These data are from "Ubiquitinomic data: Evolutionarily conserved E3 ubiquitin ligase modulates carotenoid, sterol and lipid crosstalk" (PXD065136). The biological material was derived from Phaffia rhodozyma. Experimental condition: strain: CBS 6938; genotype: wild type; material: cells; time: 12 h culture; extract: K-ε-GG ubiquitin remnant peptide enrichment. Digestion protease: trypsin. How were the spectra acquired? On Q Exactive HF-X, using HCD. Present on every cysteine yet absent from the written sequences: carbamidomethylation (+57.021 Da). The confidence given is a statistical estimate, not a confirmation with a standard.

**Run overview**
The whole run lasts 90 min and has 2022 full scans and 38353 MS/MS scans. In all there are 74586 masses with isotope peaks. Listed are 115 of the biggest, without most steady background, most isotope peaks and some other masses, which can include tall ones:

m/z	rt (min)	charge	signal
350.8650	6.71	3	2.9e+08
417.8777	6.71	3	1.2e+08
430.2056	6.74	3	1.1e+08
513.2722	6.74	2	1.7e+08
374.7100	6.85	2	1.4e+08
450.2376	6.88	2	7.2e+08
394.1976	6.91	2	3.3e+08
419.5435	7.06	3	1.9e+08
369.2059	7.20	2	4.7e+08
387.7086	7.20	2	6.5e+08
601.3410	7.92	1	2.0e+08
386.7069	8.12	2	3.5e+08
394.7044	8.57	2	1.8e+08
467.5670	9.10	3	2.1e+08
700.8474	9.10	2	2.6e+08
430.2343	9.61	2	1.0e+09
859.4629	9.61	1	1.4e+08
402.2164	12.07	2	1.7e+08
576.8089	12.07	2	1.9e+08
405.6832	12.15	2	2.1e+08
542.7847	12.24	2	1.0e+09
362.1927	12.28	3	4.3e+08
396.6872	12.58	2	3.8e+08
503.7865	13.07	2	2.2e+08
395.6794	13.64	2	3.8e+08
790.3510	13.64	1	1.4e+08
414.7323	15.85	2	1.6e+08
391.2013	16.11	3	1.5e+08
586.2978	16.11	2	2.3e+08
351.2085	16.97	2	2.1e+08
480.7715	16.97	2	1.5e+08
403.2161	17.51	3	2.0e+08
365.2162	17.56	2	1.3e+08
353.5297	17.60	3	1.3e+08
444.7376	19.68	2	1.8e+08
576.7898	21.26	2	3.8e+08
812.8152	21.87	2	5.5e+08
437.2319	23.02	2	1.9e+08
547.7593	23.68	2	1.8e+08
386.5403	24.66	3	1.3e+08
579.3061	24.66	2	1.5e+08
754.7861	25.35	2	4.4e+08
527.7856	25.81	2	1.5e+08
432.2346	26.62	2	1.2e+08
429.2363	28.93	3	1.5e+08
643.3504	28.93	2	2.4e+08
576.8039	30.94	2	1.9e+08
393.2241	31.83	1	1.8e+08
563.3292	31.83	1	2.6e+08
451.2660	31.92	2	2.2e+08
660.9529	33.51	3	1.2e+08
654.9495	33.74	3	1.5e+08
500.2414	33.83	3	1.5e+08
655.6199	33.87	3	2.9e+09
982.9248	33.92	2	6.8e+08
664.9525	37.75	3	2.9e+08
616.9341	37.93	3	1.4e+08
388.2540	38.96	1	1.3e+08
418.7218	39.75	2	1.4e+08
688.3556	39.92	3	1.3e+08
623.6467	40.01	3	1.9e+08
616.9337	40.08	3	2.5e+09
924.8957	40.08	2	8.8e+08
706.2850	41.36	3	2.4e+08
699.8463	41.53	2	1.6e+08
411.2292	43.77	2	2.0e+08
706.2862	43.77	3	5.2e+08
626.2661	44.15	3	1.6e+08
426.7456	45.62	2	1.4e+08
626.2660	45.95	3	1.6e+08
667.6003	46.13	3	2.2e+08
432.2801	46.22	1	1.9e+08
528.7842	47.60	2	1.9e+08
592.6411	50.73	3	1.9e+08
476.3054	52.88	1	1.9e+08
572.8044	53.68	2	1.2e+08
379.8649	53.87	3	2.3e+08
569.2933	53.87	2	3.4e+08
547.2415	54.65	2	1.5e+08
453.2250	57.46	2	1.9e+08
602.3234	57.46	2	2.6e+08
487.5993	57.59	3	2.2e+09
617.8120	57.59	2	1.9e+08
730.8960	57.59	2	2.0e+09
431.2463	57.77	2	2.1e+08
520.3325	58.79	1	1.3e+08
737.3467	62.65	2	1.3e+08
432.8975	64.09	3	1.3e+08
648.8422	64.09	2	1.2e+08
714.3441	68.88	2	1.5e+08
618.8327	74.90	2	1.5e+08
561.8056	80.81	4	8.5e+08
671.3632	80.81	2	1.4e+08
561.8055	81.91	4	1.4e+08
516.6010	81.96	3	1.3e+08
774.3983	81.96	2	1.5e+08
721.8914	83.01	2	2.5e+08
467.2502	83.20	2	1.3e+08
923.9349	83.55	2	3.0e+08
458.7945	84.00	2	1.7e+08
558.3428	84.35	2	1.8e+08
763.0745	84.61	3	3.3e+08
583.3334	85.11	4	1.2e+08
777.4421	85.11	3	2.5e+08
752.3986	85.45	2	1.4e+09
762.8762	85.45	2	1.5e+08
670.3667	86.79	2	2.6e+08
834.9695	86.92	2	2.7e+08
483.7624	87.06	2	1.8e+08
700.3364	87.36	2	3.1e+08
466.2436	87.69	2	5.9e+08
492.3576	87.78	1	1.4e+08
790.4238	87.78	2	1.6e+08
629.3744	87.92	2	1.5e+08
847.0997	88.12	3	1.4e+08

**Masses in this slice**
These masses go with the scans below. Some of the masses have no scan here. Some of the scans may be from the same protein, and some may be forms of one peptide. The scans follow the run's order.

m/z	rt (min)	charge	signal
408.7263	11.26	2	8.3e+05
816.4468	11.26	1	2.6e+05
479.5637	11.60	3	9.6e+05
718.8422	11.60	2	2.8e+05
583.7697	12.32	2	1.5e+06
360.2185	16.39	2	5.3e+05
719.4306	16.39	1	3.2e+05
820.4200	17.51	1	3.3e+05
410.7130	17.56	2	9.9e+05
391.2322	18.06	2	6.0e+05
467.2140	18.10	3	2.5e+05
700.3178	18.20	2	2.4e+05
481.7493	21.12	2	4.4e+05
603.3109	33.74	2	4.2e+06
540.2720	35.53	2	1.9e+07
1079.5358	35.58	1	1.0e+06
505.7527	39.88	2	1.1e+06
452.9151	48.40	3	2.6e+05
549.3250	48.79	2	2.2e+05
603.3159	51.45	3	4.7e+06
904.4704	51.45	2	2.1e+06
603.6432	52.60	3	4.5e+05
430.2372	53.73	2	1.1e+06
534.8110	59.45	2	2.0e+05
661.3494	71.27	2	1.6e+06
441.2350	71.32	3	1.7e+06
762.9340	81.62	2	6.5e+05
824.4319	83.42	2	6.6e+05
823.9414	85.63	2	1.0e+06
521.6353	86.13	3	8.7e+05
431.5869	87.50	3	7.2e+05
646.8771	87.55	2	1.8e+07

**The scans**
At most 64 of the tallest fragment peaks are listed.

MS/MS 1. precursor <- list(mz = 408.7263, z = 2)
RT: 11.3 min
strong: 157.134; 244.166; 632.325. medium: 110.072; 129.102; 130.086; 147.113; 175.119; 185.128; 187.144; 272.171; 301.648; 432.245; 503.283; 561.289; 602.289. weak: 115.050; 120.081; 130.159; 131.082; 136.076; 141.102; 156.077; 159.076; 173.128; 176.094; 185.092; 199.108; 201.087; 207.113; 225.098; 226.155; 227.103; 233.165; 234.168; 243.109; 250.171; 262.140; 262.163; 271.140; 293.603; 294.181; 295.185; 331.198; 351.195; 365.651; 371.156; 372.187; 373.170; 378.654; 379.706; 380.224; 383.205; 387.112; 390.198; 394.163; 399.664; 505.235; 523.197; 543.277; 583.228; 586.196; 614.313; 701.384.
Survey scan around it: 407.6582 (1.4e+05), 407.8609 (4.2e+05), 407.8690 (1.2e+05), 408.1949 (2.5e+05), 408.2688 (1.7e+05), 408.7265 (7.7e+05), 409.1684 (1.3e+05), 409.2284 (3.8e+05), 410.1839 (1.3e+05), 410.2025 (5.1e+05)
Top candidate: AIAETSPK
Est. probability: 99%
Alternative assignments: none
Protein: Malate dehydrogenase (A0A0F7STL3, Phaffia rhodozyma)
Ions assigned: 129.102 = y1-H2O, 130.086 = y1-NH3, 147.113 = y1, 157.134 = a2, 185.092 = internal-SP, 185.128 = b2, 201.087 = internal-AE, 226.155 = y2-H2O, 244.166 = y2, 331.198 = y3, 432.245 = y4, 543.277 = y5-H2O, 561.289 = y5, 614.313 = y6-H2O, 632.325 = y6

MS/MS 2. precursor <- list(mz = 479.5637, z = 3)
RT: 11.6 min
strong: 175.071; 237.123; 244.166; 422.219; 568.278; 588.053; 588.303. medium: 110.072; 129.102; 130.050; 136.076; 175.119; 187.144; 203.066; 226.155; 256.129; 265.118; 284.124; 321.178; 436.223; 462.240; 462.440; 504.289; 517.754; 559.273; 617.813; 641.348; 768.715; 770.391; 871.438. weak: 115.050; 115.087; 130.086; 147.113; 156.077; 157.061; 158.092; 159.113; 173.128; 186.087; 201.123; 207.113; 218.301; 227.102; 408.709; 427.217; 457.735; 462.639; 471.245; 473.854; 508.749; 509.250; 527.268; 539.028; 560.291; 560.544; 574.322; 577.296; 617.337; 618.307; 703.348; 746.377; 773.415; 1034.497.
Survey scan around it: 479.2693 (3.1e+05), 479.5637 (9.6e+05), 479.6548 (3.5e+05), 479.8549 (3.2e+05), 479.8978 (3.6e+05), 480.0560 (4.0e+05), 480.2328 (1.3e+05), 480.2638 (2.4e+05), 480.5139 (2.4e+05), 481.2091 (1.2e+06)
Top candidate: DSVTYTEHSK[GG]R
Est. probability: 99%
Alternative assignments: none
Protein: Histone H4 (A0A0F7SLM7, Phaffia rhodozyma)
Ions assigned: 110.072 = Imm-H, 136.076 = Imm-Y, 158.092 = y1-NH3, 175.071 = a2, 175.119 = y1, 203.066 = b2, 284.124 = b3-H2O, 321.178 = y4++, 427.217 = y6-H2O++, 436.223 = y6++, 504.289 = y3, 508.749 = y7-H2O++, 509.250 = y7-H2O++ M+1, 517.754 = y7++, 559.273 = y8-H2O++, 568.278 = y8++, 617.813 = y9++, 641.348 = y4, 770.391 = y5, 871.438 = y6, 1034.497 = y7

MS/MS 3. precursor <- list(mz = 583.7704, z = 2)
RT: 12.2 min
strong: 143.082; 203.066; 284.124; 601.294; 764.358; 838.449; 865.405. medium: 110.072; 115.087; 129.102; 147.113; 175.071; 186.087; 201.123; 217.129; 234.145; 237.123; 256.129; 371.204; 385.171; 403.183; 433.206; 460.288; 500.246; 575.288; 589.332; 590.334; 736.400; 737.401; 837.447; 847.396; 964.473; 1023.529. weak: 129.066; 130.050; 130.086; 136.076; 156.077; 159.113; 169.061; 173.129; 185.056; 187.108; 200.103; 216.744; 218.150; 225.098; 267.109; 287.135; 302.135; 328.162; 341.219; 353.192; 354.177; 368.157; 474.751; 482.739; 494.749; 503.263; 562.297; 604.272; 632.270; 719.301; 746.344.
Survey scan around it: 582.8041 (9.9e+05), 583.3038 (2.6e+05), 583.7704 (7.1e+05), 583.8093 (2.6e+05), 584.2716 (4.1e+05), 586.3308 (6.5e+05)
Against scan 2, the neutral mass is about 270.14 Da lighter. Recurring here: that scan's b2. Shifted by that mass: that scan's y3 to 234.145 (y2 here), y4 to 371.204 (y3 here), y5 to 500.246 (y4 here), y6 to 601.294 (y5 here), y7 to 764.358 (y6 here).
Top candidate: DSVTYTEHSK
Est. probability: 99%
Alternative assignments: none
Protein: Histone H4 (A0A0F7SLM7, Phaffia rhodozyma)
Ions assigned: 110.072 = Imm-H, 129.102 = y1-H2O, 130.086 = y1-NH3, 136.076 = Imm-Y, 147.113 = y1, 159.113 = internal-SV-CO, 173.129 = internal-VT-CO, 175.071 = a2, 185.056 = b2-H2O, 187.108 = internal-SV, 201.123 = internal-VT, 203.066 = b2, 225.098 = internal-HS, 234.145 = y2, 267.109 = internal-EH, 284.124 = b3-H2O, 302.135 = b3, 353.192 = y3-H2O, 354.177 = y3-NH3, 368.157 = internal-TEH, 371.204 = y3, 385.171 = b4-H2O, 403.183 = b4, 433.206 = y7++, 482.739 = y8++, 500.246 = y4, 601.294 = y5, 746.344 = y6-H2O, 764.358 = y6, 847.396 = y7-H2O, 865.405 = y7, 964.473 = y8

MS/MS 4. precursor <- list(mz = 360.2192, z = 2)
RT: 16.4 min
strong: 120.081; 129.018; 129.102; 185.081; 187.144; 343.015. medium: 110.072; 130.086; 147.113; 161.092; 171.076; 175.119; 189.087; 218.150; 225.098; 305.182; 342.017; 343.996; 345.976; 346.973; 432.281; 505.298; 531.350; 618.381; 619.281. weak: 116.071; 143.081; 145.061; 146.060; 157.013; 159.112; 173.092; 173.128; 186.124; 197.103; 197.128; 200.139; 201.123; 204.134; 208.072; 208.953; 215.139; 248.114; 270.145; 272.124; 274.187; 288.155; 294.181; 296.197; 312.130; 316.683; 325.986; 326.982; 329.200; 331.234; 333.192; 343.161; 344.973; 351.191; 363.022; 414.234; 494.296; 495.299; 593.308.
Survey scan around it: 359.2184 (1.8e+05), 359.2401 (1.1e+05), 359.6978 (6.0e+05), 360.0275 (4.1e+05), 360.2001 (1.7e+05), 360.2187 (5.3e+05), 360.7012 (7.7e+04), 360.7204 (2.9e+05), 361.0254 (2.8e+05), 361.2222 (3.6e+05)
Top candidate: TSVTIAK
Est. probability: 99%
Alternative assignments: none
Protein: non-specific serine/threonine protein kinase (A0A0F7SMH2, Phaffia rhodozyma)
Ions assigned: 129.102 = y1-H2O, 130.086 = y1-NH3, 147.113 = y1, 161.092 = a2, 171.076 = b2-H2O, 189.087 = b2, 200.139 = y2-H2O, 201.123 = y2-NH3, 218.150 = y2, 270.145 = b3-H2O, 288.155 = b3, 331.234 = y3, 432.281 = y4, 531.350 = y5, 618.381 = y6

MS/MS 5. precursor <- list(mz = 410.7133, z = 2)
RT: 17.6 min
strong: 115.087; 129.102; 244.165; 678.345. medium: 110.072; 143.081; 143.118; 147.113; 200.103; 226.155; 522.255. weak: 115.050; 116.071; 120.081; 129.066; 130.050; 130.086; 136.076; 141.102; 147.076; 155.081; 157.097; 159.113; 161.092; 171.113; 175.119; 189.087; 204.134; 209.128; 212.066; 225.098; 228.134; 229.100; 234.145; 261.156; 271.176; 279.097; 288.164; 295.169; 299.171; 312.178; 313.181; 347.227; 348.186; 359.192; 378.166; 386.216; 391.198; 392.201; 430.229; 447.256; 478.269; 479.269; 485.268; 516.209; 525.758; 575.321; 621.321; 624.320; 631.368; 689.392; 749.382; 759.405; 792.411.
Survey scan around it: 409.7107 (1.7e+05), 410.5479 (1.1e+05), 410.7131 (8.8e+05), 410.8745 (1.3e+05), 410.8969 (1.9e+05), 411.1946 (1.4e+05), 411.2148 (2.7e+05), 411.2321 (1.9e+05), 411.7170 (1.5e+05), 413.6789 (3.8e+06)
Top candidate: AAGVYDPK
Est. probability: 99%
Alternative assignments: none
Protein: Malate dehydrogenase (A0A0F7STL3, Phaffia rhodozyma)
Ions assigned: 115.087 = a2, 129.066 = internal-AG, 129.102 = y1-H2O, 130.086 = y1-NH3, 136.076 = Imm-Y, 143.081 = b2, 147.113 = y1, 157.097 = internal-GV, 200.103 = b3, 226.155 = y2-H2O, 228.134 = internal-AGV, 244.165 = y2, 271.176 = a4, 279.097 = internal-YD, 299.171 = b4, 359.192 = y3, 378.166 = internal-VYD, 391.198 = internal-AGVY, 522.255 = y4, 621.321 = y5, 678.345 = y6, 749.382 = y7

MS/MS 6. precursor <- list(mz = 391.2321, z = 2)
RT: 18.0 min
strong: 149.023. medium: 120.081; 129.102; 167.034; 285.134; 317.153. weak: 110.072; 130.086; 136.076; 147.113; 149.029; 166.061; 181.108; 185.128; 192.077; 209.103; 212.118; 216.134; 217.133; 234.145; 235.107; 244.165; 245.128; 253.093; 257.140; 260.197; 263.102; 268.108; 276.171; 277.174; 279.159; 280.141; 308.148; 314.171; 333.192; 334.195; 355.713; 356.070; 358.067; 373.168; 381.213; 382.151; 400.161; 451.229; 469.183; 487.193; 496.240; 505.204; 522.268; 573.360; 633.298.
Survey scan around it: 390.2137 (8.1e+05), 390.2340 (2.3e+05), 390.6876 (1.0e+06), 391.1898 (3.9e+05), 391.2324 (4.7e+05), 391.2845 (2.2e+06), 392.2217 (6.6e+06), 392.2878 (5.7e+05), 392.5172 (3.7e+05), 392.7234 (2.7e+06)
Top candidate: AHALELK
Est. probability: 99%
Alternative assignments: none
Protein: Mitochondrial protein (A0A0F7SNQ7, Phaffia rhodozyma)
Ions assigned: 110.072 = Imm-H, 129.102 = y1-H2O, 130.086 = y1-NH3, 147.113 = y1, 181.108 = a2, 209.103 = b2, 260.197 = y2, 280.141 = b3, 355.713 = y6++, 522.268 = b5, 573.360 = y5

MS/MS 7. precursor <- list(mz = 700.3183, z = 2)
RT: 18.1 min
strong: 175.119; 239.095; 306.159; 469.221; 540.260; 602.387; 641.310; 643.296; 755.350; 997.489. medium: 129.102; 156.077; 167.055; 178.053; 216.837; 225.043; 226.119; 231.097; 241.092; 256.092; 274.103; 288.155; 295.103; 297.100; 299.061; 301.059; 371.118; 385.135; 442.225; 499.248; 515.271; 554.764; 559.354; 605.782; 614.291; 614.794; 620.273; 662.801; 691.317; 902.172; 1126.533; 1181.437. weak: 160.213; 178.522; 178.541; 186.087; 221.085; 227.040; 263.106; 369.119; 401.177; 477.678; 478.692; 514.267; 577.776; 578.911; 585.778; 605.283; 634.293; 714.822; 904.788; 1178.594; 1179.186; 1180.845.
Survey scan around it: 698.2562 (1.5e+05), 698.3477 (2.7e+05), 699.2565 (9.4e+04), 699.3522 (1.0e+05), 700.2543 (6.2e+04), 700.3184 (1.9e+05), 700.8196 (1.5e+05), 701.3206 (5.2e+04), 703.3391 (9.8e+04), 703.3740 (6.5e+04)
Top candidate: GDTEK[GG]NTAYMR
Est. probability: 99%
Alternative assignments: none
Protein: Amino acid transporters (A0A0F7SVU5, Phaffia rhodozyma)
Ions assigned: 175.119 = y1, 231.097 = internal-TE, 256.092 = b3-H2O, 274.103 = b3, 306.159 = y2, 385.135 = b4-H2O, 469.221 = y3, 499.248 = y7++, 540.260 = y4, 554.764 = y8-H2O++, 605.283 = y9-H2O++, 605.782 = y9-NH3++, 614.291 = y9++, 614.794 = y9++ M+1, 641.310 = y5, 662.801 = y10-H2O++, 691.317 = prec-H2O++, 755.350 = y6, 997.489 = y7, 1126.533 = y8

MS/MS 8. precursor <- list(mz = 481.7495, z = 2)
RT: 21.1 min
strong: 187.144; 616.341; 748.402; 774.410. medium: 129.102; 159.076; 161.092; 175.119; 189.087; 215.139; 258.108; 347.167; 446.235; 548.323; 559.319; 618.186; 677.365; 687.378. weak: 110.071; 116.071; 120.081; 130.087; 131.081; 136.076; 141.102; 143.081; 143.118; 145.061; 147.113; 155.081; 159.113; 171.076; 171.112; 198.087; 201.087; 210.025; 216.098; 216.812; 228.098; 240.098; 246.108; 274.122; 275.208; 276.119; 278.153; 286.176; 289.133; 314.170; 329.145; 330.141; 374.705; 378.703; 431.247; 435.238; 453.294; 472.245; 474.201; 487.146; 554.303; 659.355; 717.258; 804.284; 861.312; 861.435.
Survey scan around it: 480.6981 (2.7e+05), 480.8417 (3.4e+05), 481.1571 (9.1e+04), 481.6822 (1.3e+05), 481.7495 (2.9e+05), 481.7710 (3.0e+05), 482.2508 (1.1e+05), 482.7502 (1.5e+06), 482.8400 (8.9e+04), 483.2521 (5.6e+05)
Top candidate: TSSAGLVGDR
Est. probability: 99%
Alternative assignments: none
Protein: non-specific serine/threonine protein kinase (A0A0F7SMH2, Phaffia rhodozyma)
Ions assigned: 161.092 = a2, 171.076 = b2-H2O, 175.119 = y1, 189.087 = b2, 198.087 = internal-SAG-H2O, 216.098 = internal-SAG, 228.098 = internal-SSA-H2O, 246.108 = internal-SSA, 258.108 = b3-H2O, 276.119 = b3, 329.145 = b4-H2O, 330.141 = y3-NH3, 347.167 = y3, 378.703 = y8-H2O++, 446.235 = y4, 559.319 = y5, 687.378 = y7, 774.410 = y8, 861.435 = y9
Further peaks fit a co-eluting peptide: TLAELCKK, 2+, precursor 481.77. Ions: 147.113 = y1, 215.139 = b2, 275.208 = y2, 286.176 = b3, 435.238 = y3, 548.323 = y4, 677.365 = y5, 748.402 = y6

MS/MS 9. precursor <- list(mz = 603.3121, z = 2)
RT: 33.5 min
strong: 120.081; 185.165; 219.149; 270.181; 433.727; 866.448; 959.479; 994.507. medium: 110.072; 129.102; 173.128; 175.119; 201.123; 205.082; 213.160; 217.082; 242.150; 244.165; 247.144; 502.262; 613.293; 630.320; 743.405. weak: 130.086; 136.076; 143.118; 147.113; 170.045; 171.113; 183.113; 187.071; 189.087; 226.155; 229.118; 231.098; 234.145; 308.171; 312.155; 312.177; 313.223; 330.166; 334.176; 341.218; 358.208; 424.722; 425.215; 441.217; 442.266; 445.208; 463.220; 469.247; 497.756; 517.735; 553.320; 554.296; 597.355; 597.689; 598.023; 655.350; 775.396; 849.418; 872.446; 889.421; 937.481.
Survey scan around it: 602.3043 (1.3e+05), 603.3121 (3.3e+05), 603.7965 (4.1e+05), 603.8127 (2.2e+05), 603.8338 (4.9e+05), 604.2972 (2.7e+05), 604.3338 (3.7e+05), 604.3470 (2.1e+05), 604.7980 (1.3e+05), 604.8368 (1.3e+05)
Top candidate: FVSEIQGSNPK
Est. probability: 99%
Alternative assignments: none
Protein: Malate dehydrogenase (A0A0F7STL3, Phaffia rhodozyma)
Ions assigned: 120.081 = Imm-F, 129.102 = y1-H2O, 130.086 = y1-NH3, 147.113 = y1, 189.087 = internal-SE-CO, 217.082 = internal-SE, 219.149 = a2, 226.155 = y2-H2O, 242.150 = internal-IQ, 244.165 = y2, 247.144 = b2, 312.155 = internal-SEI-H2O, 330.166 = internal-SEI, 334.176 = b3, 358.208 = y3, 445.208 = b4-H2O, 463.220 = b4, 502.262 = y5, 613.293 = y6-NH3, 630.320 = y6, 743.405 = y7, 872.446 = y8, 959.479 = y9

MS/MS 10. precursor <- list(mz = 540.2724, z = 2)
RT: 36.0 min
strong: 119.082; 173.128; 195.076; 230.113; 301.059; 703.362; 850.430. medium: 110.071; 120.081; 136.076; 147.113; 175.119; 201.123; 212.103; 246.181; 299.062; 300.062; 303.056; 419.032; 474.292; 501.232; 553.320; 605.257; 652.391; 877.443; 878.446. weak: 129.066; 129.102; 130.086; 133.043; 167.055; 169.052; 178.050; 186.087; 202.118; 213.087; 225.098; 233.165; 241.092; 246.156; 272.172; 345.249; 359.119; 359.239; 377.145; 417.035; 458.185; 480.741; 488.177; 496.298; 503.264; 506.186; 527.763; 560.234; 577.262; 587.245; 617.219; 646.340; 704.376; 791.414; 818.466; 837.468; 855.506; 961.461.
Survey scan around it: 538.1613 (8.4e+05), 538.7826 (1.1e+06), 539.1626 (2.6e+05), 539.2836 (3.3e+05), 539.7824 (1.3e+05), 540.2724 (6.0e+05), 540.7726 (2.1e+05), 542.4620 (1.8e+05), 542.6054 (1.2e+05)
Top candidate: TQFGGDEVVK
Est. probability: 99%
Alternative assignments: none
Protein: Malate dehydrogenase (A0A0F7STL3, Phaffia rhodozyma)
Ions assigned: 120.081 = Imm-F, 129.102 = y1-H2O, 130.086 = y1-NH3, 147.113 = y1, 202.118 = a2, 212.103 = b2-H2O, 213.087 = b2-NH3, 230.113 = b2, 246.181 = y2, 345.249 = y3, 359.119 = internal-GGDE, 377.145 = internal-FGGD, 474.292 = y4, 480.741 = y9-H2O++, 646.340 = y6, 703.362 = y7, 850.430 = y8, 961.461 = y9-NH3

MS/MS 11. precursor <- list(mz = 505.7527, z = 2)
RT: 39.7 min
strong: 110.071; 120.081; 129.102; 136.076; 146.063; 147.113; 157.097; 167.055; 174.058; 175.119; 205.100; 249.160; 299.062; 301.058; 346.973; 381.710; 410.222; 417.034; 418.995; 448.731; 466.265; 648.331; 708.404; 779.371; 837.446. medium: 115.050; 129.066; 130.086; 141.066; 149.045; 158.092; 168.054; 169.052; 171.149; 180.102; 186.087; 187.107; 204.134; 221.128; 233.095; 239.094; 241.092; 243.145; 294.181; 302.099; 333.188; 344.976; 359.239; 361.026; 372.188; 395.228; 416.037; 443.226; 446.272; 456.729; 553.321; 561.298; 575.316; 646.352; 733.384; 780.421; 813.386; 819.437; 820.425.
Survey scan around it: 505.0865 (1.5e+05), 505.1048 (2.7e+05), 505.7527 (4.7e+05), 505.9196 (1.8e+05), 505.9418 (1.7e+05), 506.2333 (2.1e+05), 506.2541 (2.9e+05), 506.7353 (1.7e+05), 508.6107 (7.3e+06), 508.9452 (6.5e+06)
Top candidate: [Acetyl]-MEK[GG]ATFK
Est. probability: 99%
Alternative assignments: none
Protein: Amino acid transporters (A0A0F7SVU5, Phaffia rhodozyma)
Ions assigned: 120.081 = Imm-F, 129.102 = y1-H2O, 130.086 = y1-NH3, 146.063 = a1, 147.113 = y1, 174.058 = b1, 294.181 = y2, 395.228 = y3, 410.222 = y6-H2O++, 443.226 = internal-EK[GG]A, 466.265 = y4, 708.404 = y5, 819.437 = y6-H2O, 820.425 = y6-NH3, 837.446 = y6
Further peaks fit a co-eluting peptide: TMMSIDSAR, 2+, precursor 506.23. Ions: 175.119 = y1, 233.095 = b2, 333.188 = y3, 561.298 = y5, 648.331 = y6, 779.371 = y7

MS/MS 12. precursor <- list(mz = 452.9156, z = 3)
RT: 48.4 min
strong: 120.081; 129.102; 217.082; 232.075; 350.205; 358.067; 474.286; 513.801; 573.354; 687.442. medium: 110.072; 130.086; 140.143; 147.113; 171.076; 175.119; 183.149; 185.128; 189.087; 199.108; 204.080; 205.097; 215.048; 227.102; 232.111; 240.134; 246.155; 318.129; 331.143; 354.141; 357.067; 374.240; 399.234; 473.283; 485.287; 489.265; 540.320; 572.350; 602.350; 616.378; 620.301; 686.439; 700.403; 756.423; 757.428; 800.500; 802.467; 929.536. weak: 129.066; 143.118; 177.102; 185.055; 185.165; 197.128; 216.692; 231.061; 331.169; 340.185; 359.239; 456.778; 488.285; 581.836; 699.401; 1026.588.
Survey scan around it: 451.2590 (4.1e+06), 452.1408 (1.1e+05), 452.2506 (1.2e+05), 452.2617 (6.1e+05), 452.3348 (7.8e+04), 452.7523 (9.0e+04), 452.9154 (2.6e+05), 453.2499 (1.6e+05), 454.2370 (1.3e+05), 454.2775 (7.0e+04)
Top candidate: ACVPELAK[GG]NIK
Est. probability: 99%
Alternative assignments: none
Protein: Malate dehydrogenase (A0A0F7STL3, Phaffia rhodozyma)
Ions assigned: 129.102 = y1-H2O, 130.086 = y1-NH3, 147.113 = y1, 204.080 = a2, 232.075 = b2, 331.143 = b3, 374.240 = y3, 513.801 = y8++, 616.378 = y4, 800.500 = y6, 929.536 = y7, 1026.588 = y8

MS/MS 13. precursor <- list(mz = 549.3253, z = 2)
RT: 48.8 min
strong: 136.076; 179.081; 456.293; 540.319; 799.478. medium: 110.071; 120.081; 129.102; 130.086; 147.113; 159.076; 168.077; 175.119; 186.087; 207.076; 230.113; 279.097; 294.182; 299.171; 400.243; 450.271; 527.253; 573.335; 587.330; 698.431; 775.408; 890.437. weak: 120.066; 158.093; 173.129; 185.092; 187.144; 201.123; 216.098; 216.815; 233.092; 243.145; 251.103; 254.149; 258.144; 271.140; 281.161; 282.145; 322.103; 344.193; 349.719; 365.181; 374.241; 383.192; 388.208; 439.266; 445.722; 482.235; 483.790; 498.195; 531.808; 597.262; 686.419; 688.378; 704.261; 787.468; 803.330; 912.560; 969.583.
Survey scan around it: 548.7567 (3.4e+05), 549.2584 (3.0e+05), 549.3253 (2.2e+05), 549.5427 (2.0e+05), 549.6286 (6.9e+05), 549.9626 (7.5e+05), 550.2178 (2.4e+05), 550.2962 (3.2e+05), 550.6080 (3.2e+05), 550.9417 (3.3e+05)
Top candidate: QGITK[GG]PAIR
Est. probability: 99%
Alternative assignments: none
Protein: Histone H4 (A0A0F7SLM7, Phaffia rhodozyma)
Ions assigned: 158.093 = a2, 168.077 = b2-H2O, 175.119 = y1, 186.087 = b2, 281.161 = b3-H2O, 282.145 = b3-NH3, 299.171 = b3, 344.193 = internal-TK[GG], 349.719 = y5++, 383.192 = b4-NH3, 400.243 = y6++, 439.266 = y4-NH3, 456.293 = y4, 540.319 = prec-H2O++, 698.431 = y5, 799.478 = y6, 912.560 = y7, 969.583 = y8

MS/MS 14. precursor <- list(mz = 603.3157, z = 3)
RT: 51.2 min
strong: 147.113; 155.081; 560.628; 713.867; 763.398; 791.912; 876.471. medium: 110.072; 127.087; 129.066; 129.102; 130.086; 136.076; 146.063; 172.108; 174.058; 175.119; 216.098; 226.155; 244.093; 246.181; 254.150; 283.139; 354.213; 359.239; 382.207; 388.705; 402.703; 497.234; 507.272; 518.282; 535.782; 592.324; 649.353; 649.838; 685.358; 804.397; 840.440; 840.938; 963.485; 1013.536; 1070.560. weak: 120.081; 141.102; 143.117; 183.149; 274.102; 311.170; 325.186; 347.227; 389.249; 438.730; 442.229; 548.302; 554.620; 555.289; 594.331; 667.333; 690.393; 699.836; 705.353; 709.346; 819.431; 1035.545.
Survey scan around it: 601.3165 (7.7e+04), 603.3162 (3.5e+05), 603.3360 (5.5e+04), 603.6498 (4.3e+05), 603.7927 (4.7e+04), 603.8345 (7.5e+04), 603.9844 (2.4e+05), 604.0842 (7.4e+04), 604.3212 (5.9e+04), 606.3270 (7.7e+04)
Top candidate: GAPGVGADIGHINTNSTVK
Est. probability: 99%
Alternative assignments: none
Protein: Malate dehydrogenase (A0A0F7STL3, Phaffia rhodozyma)
Ions assigned: 110.072 = Imm-H, 127.087 = internal-PG-CO, 129.066 = b2, 129.102 = y1-H2O, 130.086 = y1-NH3, 147.113 = y1, 155.081 = internal-PG, 216.098 = internal-NT, 244.093 = internal-GAD, 246.181 = y2, 254.150 = internal-PGV, 283.139 = b4, 311.170 = internal-PGVG, 325.186 = internal-APGV, 347.227 = y3, 354.213 = a5, 382.207 = b5, 497.234 = internal-PGVGAD, 507.272 = y9++, 535.782 = y10++, 548.302 = y5, 560.628 = y17+++, 592.324 = y11++, 649.353 = y6, 649.838 = y12++, 685.358 = y13++, 705.353 = y14-NH3++, 713.867 = y14++, 763.398 = y7, 791.912 = y16++, 840.440 = y17++, 840.938 = y17++ M+1, 876.471 = y8, 1013.536 = y9, 1070.560 = y10

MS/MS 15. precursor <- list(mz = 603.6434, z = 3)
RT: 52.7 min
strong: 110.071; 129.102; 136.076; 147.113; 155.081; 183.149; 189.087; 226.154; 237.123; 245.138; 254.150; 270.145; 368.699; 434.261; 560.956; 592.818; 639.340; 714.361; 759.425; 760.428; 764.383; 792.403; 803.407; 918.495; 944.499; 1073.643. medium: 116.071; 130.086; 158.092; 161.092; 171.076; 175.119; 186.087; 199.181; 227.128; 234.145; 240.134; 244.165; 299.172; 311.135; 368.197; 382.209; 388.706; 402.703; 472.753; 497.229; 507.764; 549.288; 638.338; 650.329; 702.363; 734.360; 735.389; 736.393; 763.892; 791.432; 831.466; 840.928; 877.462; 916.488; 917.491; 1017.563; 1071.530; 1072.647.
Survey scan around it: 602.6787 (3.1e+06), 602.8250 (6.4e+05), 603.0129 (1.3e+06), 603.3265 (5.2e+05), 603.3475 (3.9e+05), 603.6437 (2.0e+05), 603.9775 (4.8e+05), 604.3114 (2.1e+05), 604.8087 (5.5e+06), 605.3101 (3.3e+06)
Against scan 14, this peptide measures about 0.98 Da heavier. Shared peaks include scan 14's b5 and y1. Shifted by that mass, divided by the ion's charge: scan 14's y5 to 549.288, y6 to 650.329, y7 to 764.383, y8 to 877.462, y9++ to 507.764.
Top candidate: GAPGVGADIGHINTN[Deamidated]STVK
Est. probability: 95%
Alternative assignments: none
Protein: Malate dehydrogenase (A0A0F7STL3, Phaffia rhodozyma)
Ions assigned: 110.071 = Imm-H, 129.102 = y1-H2O, 130.086 = y1-NH3, 147.113 = y1, 254.150 = internal-PGV, 382.209 = b5, 434.261 = y4, 507.764 = y9++, 549.288 = y5, 560.956 = y17+++, 592.818 = y11++, 650.329 = y6, 714.361 = y14++, 763.892 = y15++, 764.383 = y7, 792.403 = y16++, 840.928 = y17++, 877.462 = y8

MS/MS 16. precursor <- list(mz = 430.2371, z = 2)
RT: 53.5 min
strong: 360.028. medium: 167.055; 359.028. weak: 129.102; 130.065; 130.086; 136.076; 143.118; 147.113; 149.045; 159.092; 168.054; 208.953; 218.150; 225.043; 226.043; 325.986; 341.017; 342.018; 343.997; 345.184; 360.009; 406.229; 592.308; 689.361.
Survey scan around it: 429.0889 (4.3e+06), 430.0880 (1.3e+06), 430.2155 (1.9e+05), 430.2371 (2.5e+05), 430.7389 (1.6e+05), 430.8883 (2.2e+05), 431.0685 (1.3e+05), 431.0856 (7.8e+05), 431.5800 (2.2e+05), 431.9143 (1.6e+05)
Top candidate: GLPWSTAK
Est. probability: 90%
Alternative assignments: none
Protein: Mitochondrial protein (A0A0F7SNQ7, Phaffia rhodozyma)
Ions assigned: 129.102 = y1-H2O, 130.086 = y1-NH3, 143.118 = a2, 147.113 = y1, 159.092 = Imm-W, 218.150 = y2, 345.184 = y6++, 406.229 = y4, 592.308 = y5, 689.361 = y6

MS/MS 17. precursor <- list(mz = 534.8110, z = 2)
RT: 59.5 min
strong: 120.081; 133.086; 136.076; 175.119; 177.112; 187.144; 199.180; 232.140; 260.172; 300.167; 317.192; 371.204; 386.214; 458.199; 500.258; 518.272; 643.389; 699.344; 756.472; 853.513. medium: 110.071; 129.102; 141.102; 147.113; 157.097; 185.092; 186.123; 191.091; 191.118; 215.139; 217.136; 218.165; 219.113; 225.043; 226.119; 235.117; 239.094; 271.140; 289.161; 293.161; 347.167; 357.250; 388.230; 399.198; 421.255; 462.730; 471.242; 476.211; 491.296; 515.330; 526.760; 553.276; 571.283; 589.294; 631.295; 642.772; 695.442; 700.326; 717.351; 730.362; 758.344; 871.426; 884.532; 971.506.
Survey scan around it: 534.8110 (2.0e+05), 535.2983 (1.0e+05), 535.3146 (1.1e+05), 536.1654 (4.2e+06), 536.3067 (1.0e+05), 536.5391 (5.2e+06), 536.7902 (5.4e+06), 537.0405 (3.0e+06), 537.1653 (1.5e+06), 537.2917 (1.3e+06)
Top candidate: SPQLQLLNR
Est. probability: 90%
Alternative assignments: none
Protein: Uncharacterized conserved protein (A0A0F7SLH2, Phaffia rhodozyma)
Ions assigned: 157.097 = a2, 175.119 = y1, 185.092 = b2, 289.161 = y2, 491.296 = y8++, 515.330 = y4, 643.389 = y5, 756.472 = y6, 884.532 = y7

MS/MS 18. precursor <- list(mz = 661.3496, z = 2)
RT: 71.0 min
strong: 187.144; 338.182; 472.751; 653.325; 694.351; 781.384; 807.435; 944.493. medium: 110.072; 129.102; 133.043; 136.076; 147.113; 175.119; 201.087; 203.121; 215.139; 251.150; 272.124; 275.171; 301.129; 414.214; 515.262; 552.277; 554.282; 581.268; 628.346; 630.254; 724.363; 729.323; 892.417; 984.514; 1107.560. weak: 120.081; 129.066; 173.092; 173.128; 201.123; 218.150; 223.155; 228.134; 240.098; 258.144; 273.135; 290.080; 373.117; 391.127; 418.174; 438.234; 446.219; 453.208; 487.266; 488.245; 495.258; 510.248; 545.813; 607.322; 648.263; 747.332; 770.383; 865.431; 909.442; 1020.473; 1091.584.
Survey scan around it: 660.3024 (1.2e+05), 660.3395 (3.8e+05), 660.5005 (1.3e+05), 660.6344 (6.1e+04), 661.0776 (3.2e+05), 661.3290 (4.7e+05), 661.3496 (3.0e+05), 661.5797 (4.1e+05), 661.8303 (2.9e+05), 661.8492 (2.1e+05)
Top candidate: TIYHLLQDYR
Est. probability: 99%
Alternative assignments: none
Protein: non-specific serine/threonine protein kinase (A0A0F7SMH2, Phaffia rhodozyma)
Ions assigned: 110.072 = Imm-H, 136.076 = Imm-Y, 175.119 = y1, 187.144 = a2, 215.139 = b2, 223.155 = internal-HL-CO, 251.150 = internal-HL, 273.135 = internal-YH-CO, 301.129 = internal-YH, 338.182 = y2, 414.214 = internal-IYH, 453.208 = y3, 472.751 = y7++, 487.266 = a4, 515.262 = b4, 554.282 = y8++, 581.268 = y4, 628.346 = b5, 694.351 = y5, 807.435 = y6, 944.493 = y7, 984.514 = b8, 1107.560 = y8

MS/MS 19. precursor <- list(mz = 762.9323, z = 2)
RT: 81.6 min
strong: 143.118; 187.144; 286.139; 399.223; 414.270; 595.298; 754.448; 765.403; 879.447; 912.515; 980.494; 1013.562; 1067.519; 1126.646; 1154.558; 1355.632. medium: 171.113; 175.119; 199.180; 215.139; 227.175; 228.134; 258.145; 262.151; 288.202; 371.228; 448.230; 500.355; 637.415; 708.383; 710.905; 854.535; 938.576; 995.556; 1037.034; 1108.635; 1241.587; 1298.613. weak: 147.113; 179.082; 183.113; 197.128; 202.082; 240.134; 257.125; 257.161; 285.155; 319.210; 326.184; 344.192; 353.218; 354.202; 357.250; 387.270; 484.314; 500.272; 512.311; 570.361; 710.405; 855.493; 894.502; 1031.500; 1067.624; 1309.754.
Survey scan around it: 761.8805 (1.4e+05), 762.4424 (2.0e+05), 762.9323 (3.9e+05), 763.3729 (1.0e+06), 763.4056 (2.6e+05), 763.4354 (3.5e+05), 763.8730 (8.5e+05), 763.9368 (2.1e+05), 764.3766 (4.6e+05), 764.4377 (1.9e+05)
Top candidate: GDLILTGTPSGVGPIK
Est. probability: 98%
Alternative assignments: none
Protein: Mitochondrial protein (A0A0F7SNQ7, Phaffia rhodozyma)
Ions assigned: 147.113 = y1, 258.145 = a3, 286.139 = b3, 357.250 = y3, 371.228 = a4, 399.223 = b4, 414.270 = y4, 484.314 = a5, 512.311 = b5, 570.361 = y6, 754.448 = y8, 855.493 = y9, 894.502 = y10-H2O, 912.515 = y10, 995.556 = y11-H2O, 1013.562 = y11, 1108.635 = y12-H2O, 1126.646 = y12
Further peaks fit a co-eluting peptide: GLGGSSSTNGLFWSR, 2+, precursor 763.37. Ions: 171.113 = b2, 175.119 = y1, 228.134 = b3, 262.151 = y2, 285.155 = b4, 448.230 = y3, 595.298 = y4, 708.383 = y5, 765.403 = y6, 879.447 = y7, 980.494 = y8, 1154.558 = y10, 1241.587 = y11, 1298.613 = y12, 1355.632 = y13

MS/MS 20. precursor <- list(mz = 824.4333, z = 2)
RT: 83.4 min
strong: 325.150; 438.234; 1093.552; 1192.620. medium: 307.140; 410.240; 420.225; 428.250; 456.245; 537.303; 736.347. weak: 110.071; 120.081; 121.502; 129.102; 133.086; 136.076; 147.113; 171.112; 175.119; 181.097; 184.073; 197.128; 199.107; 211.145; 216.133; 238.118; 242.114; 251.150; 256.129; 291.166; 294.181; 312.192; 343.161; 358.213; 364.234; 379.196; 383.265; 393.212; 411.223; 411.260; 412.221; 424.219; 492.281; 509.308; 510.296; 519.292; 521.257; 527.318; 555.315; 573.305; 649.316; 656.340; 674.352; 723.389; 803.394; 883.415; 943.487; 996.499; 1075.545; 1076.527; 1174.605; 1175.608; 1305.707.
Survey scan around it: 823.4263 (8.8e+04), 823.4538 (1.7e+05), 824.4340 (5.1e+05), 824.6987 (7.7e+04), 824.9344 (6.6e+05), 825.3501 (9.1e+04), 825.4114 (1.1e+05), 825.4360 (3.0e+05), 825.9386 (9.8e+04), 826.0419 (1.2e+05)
Top candidate: SGPTIVPLFSQTEGSK
Est. probability: 99%
Alternative assignments: none
Protein: Malate dehydrogenase (A0A0F7STL3, Phaffia rhodozyma)
Ions assigned: 120.081 = Imm-F, 129.102 = y1-H2O, 147.113 = y1, 171.112 = internal-PT-CO, 181.097 = internal-PT-H2O, 197.128 = internal-VP, 199.107 = internal-PT, 211.145 = internal-PL, 216.133 = y2-H2O, 238.118 = internal-GPT-H2O, 242.114 = b3, 256.129 = internal-GPT, 291.166 = y3, 294.181 = internal-PTI-H2O, 312.192 = internal-PTI, 325.150 = b4-H2O, 343.161 = b4, 358.213 = internal-PLF, 411.260 = internal-PTIV, 428.250 = a5, 438.234 = b5-H2O, 456.245 = b5, 521.257 = y5, 527.318 = a6, 537.303 = b6-H2O, 555.315 = b6, 573.305 = internal-PLFSQ, 649.316 = y6, 674.352 = internal-PLFSQT, 736.347 = y7, 883.415 = y8, 996.499 = y9, 1075.545 = y10-H2O, 1076.527 = y10-NH3, 1093.552 = y10, 1174.605 = y11-H2O, 1175.608 = y11-H2O M+1, 1192.620 = y11, 1305.707 = y12

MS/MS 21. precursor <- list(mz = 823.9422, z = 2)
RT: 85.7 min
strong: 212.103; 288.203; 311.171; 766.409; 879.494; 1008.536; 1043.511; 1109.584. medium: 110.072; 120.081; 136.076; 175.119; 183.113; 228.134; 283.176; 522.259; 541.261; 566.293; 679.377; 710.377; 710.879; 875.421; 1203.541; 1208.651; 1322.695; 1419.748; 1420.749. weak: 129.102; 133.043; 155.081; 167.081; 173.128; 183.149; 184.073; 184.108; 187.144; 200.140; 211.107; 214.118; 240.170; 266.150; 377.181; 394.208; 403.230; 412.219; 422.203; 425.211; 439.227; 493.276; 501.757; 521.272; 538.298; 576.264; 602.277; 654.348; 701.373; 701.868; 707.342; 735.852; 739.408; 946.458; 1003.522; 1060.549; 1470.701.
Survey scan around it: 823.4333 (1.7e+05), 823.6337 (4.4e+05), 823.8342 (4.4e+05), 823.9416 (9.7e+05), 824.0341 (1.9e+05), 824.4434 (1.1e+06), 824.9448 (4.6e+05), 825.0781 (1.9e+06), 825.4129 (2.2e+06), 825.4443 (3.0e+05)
Top candidate: LNPNVTELSLYDIR
Est. probability: 99%
Alternative assignments: none
Protein: Malate dehydrogenase (A0A0F7STL3, Phaffia rhodozyma)
Ions assigned: 136.076 = Imm-Y, 175.119 = y1, 184.108 = internal-NP-CO, 200.140 = a2, 211.107 = b2-NH3, 212.103 = internal-NP, 214.118 = internal-NV, 228.134 = b2, 288.203 = y2, 311.171 = internal-PNV, 403.230 = y3, 412.219 = internal-PNVT, 422.203 = b4-NH3, 425.211 = internal-NPNV, 439.227 = b4, 521.272 = b5-NH3, 538.298 = b5, 541.261 = internal-PNVTE, 566.293 = y4, 654.348 = internal-PNVTEL, 679.377 = y5, 701.373 = y12-H2O++, 701.868 = y12-NH3++, 710.377 = y12++, 710.879 = y12++ M+1, 766.409 = y6, 879.494 = y7, 1008.536 = y8, 1109.584 = y9, 1208.651 = y10, 1322.695 = y11, 1419.748 = y12, 1420.749 = y12 M+1

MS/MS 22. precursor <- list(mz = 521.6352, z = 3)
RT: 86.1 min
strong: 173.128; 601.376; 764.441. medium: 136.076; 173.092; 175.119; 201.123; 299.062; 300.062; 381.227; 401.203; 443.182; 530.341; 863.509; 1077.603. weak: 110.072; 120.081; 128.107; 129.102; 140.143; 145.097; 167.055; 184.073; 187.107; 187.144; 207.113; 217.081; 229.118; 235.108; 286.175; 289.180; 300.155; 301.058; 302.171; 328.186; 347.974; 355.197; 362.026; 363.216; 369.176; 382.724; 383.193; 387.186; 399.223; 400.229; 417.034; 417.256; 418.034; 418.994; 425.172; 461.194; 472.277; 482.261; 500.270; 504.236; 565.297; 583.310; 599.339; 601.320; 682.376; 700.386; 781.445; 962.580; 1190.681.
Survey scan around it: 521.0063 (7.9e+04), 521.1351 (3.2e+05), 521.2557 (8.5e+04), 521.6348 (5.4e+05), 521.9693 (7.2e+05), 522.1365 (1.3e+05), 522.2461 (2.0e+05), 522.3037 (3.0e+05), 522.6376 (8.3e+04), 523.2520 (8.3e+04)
Top candidate: TVTALDVVYALK[GG]R
Est. probability: 99%
Alternative assignments: none
Protein: Histone H4 (A0A0F7SLM7, Phaffia rhodozyma)
Ions assigned: 136.076 = Imm-Y, 145.097 = internal-TA-CO, 173.092 = internal-TA, 173.128 = a2, 175.119 = y1, 201.123 = b2, 207.113 = internal-YA-CO, 229.118 = internal-LD, 235.108 = internal-YA, 286.175 = internal-TAL, 300.155 = internal-ALD, 302.171 = b3, 328.186 = internal-LDV, 355.197 = b4-H2O, 382.724 = y5++, 399.223 = internal-ALDV, 400.229 = y2-NH3, 401.203 = internal-TALD, 417.256 = y2, 530.341 = y3, 583.310 = b6-H2O, 601.320 = b6, 601.376 = y4, 682.376 = b7-H2O, 700.386 = b7, 764.441 = y5, 781.445 = b8-H2O, 863.509 = y6, 962.580 = y7, 1077.603 = y8, 1190.681 = y9

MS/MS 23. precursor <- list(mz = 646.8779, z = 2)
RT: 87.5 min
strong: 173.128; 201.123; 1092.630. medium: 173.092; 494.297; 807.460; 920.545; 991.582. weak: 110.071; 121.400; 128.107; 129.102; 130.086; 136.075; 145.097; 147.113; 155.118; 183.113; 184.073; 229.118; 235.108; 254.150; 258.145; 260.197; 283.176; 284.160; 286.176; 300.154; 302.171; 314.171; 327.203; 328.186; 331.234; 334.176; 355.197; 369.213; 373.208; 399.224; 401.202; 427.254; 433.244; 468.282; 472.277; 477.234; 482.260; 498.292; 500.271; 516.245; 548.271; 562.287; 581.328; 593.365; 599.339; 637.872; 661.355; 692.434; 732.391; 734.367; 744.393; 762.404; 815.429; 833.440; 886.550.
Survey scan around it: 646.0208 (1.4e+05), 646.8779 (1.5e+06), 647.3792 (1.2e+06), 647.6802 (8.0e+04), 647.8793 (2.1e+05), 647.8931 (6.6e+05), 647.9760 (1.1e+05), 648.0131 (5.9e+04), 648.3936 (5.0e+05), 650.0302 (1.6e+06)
Compared with scan 22, this peptide measures about 270.14 Da lighter. The peaks in common include that scan's b2 and b3. Moved by the same mass: scan 22's y2 to 147.113 (y1 here), y3 to 260.197 (y2 here), y4 to 331.234 (y3 here), y5 to 494.297 (y4 here), y6 to 593.365 (y5 here).
Top candidate: TVTALDVVYALK
Est. probability: 99%
Alternative assignments: none
Protein: Histone H4 (A0A0F7SLM7, Phaffia rhodozyma)
Ions assigned: 129.102 = y1-H2O, 130.086 = y1-NH3, 136.075 = Imm-Y, 145.097 = internal-TA-CO, 147.113 = y1, 173.092 = internal-TA, 173.128 = a2, 183.113 = b2-H2O, 201.123 = b2, 229.118 = internal-LD, 235.108 = internal-YA, 260.197 = y2, 284.160 = b3-H2O, 286.176 = internal-TAL, 300.154 = internal-ALD, 302.171 = b3, 314.171 = internal-DVV, 328.186 = internal-LDV, 331.234 = y3, 334.176 = internal-VYA, 355.197 = b4-H2O, 373.208 = b4, 399.224 = internal-ALDV, 401.202 = internal-TALD, 427.254 = internal-LDVV, 433.244 = internal-VVYA, 468.282 = b5-H2O, 477.234 = internal-DVVY, 494.297 = y4, 593.365 = y5, 637.872 = prec-H2O++, 692.434 = y6, 807.460 = y7, 920.545 = y8, 991.582 = y9, 1092.630 = y10

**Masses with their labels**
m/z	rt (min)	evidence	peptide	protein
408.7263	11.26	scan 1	AIAETSPK	Malate dehydrogenase (A0A0F7STL3)
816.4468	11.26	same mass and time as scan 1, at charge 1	AIAETSPK	Malate dehydrogenase (A0A0F7STL3)
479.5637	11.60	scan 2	DSVTYTEHSK[GG]R	Histone H4 (A0A0F7SLM7)
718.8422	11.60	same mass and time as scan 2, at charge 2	DSVTYTEHSK[GG]R	Histone H4 (A0A0F7SLM7)
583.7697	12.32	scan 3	DSVTYTEHSK	Histone H4 (A0A0F7SLM7)
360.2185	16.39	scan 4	TSVTIAK	non-specific serine/threonine protein kinase (A0A0F7SMH2)
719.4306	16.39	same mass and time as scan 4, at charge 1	TSVTIAK	non-specific serine/threonine protein kinase (A0A0F7SMH2)
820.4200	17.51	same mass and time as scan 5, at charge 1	AAGVYDPK	Malate dehydrogenase (A0A0F7STL3)
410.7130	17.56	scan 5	AAGVYDPK	Malate dehydrogenase (A0A0F7STL3)
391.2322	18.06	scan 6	AHALELK	Mitochondrial protein (A0A0F7SNQ7)
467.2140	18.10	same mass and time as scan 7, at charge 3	GDTEK[GG]NTAYMR	Amino acid transporters (A0A0F7SVU5)
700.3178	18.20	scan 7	GDTEK[GG]NTAYMR	Amino acid transporters (A0A0F7SVU5)
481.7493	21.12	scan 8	TSSAGLVGDR	non-specific serine/threonine protein kinase (A0A0F7SMH2)
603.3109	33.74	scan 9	FVSEIQGSNPK	Malate dehydrogenase (A0A0F7STL3)
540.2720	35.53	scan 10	TQFGGDEVVK	Malate dehydrogenase (A0A0F7STL3)
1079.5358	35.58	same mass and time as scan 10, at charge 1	TQFGGDEVVK	Malate dehydrogenase (A0A0F7STL3)
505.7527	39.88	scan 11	[Acetyl]-MEK[GG]ATFK	Amino acid transporters (A0A0F7SVU5)
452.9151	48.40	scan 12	ACVPELAK[GG]NIK	Malate dehydrogenase (A0A0F7STL3)
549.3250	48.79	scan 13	QGITK[GG]PAIR	Histone H4 (A0A0F7SLM7)
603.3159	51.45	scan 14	GAPGVGADIGHINTNSTVK	Malate dehydrogenase (A0A0F7STL3)
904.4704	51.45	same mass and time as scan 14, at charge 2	GAPGVGADIGHINTNSTVK	Malate dehydrogenase (A0A0F7STL3)
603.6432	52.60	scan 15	GAPGVGADIGHINTN[Deamidated]STVK	Malate dehydrogenase (A0A0F7STL3)
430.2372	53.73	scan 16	GLPWSTAK	Mitochondrial protein (A0A0F7SNQ7)
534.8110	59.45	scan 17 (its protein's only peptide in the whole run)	SPQLQLLNR	Uncharacterized conserved protein (A0A0F7SLH2) (rests on one peptide)
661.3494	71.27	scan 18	TIYHLLQDYR	non-specific serine/threonine protein kinase (A0A0F7SMH2)
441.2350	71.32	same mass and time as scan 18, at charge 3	TIYHLLQDYR	non-specific serine/threonine protein kinase (A0A0F7SMH2)
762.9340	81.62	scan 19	GDLILTGTPSGVGPIK	Mitochondrial protein (A0A0F7SNQ7)
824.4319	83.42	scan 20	SGPTIVPLFSQTEGSK	Malate dehydrogenase (A0A0F7STL3)
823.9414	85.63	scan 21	LNPNVTELSLYDIR	Malate dehydrogenase (A0A0F7STL3)
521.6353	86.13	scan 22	TVTALDVVYALK[GG]R	Histone H4 (A0A0F7SLM7)
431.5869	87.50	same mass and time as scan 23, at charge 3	TVTALDVVYALK	Histone H4 (A0A0F7SLM7)
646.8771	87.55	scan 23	TVTALDVVYALK	Histone H4 (A0A0F7SLM7)

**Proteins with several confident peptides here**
- Scans 1, 5, 9, 10, 12, 14, 15, 20 and 21: 8 peptides of Malate dehydrogenase (A0A0F7STL3, Phaffia rhodozyma). These scans cover residues 43-75, 123-130, 153-160, 176-186, 197-212, 226-235 and 317-327 of its 336 residues.
- Scans 2, 3, 13, 22 and 23: 5 peptides of Histone H4 (A0A0F7SLM7, Phaffia rhodozyma). These scans cover residues 28-36, 69-79 and 81-93 of its 103 residues.
- Scans 4, 8 and 18: 3 peptides of non-specific serine/threonine protein kinase (A0A0F7SMH2, Phaffia rhodozyma). These scans cover residues 456-465, 538-544 and 1099-1108 of its 1122 residues.
- Scans 6, 16 and 19: 3 peptides of Mitochondrial protein (A0A0F7SNQ7, Phaffia rhodozyma). These scans cover residues 20-26, 106-113 and 177-192 of its 227 residues.
- Scans 7 and 11: 2 peptides of Amino acid transporters (A0A0F7SVU5, Phaffia rhodozyma). These scans cover residues 1-7 and 38-48 of its 495 residues.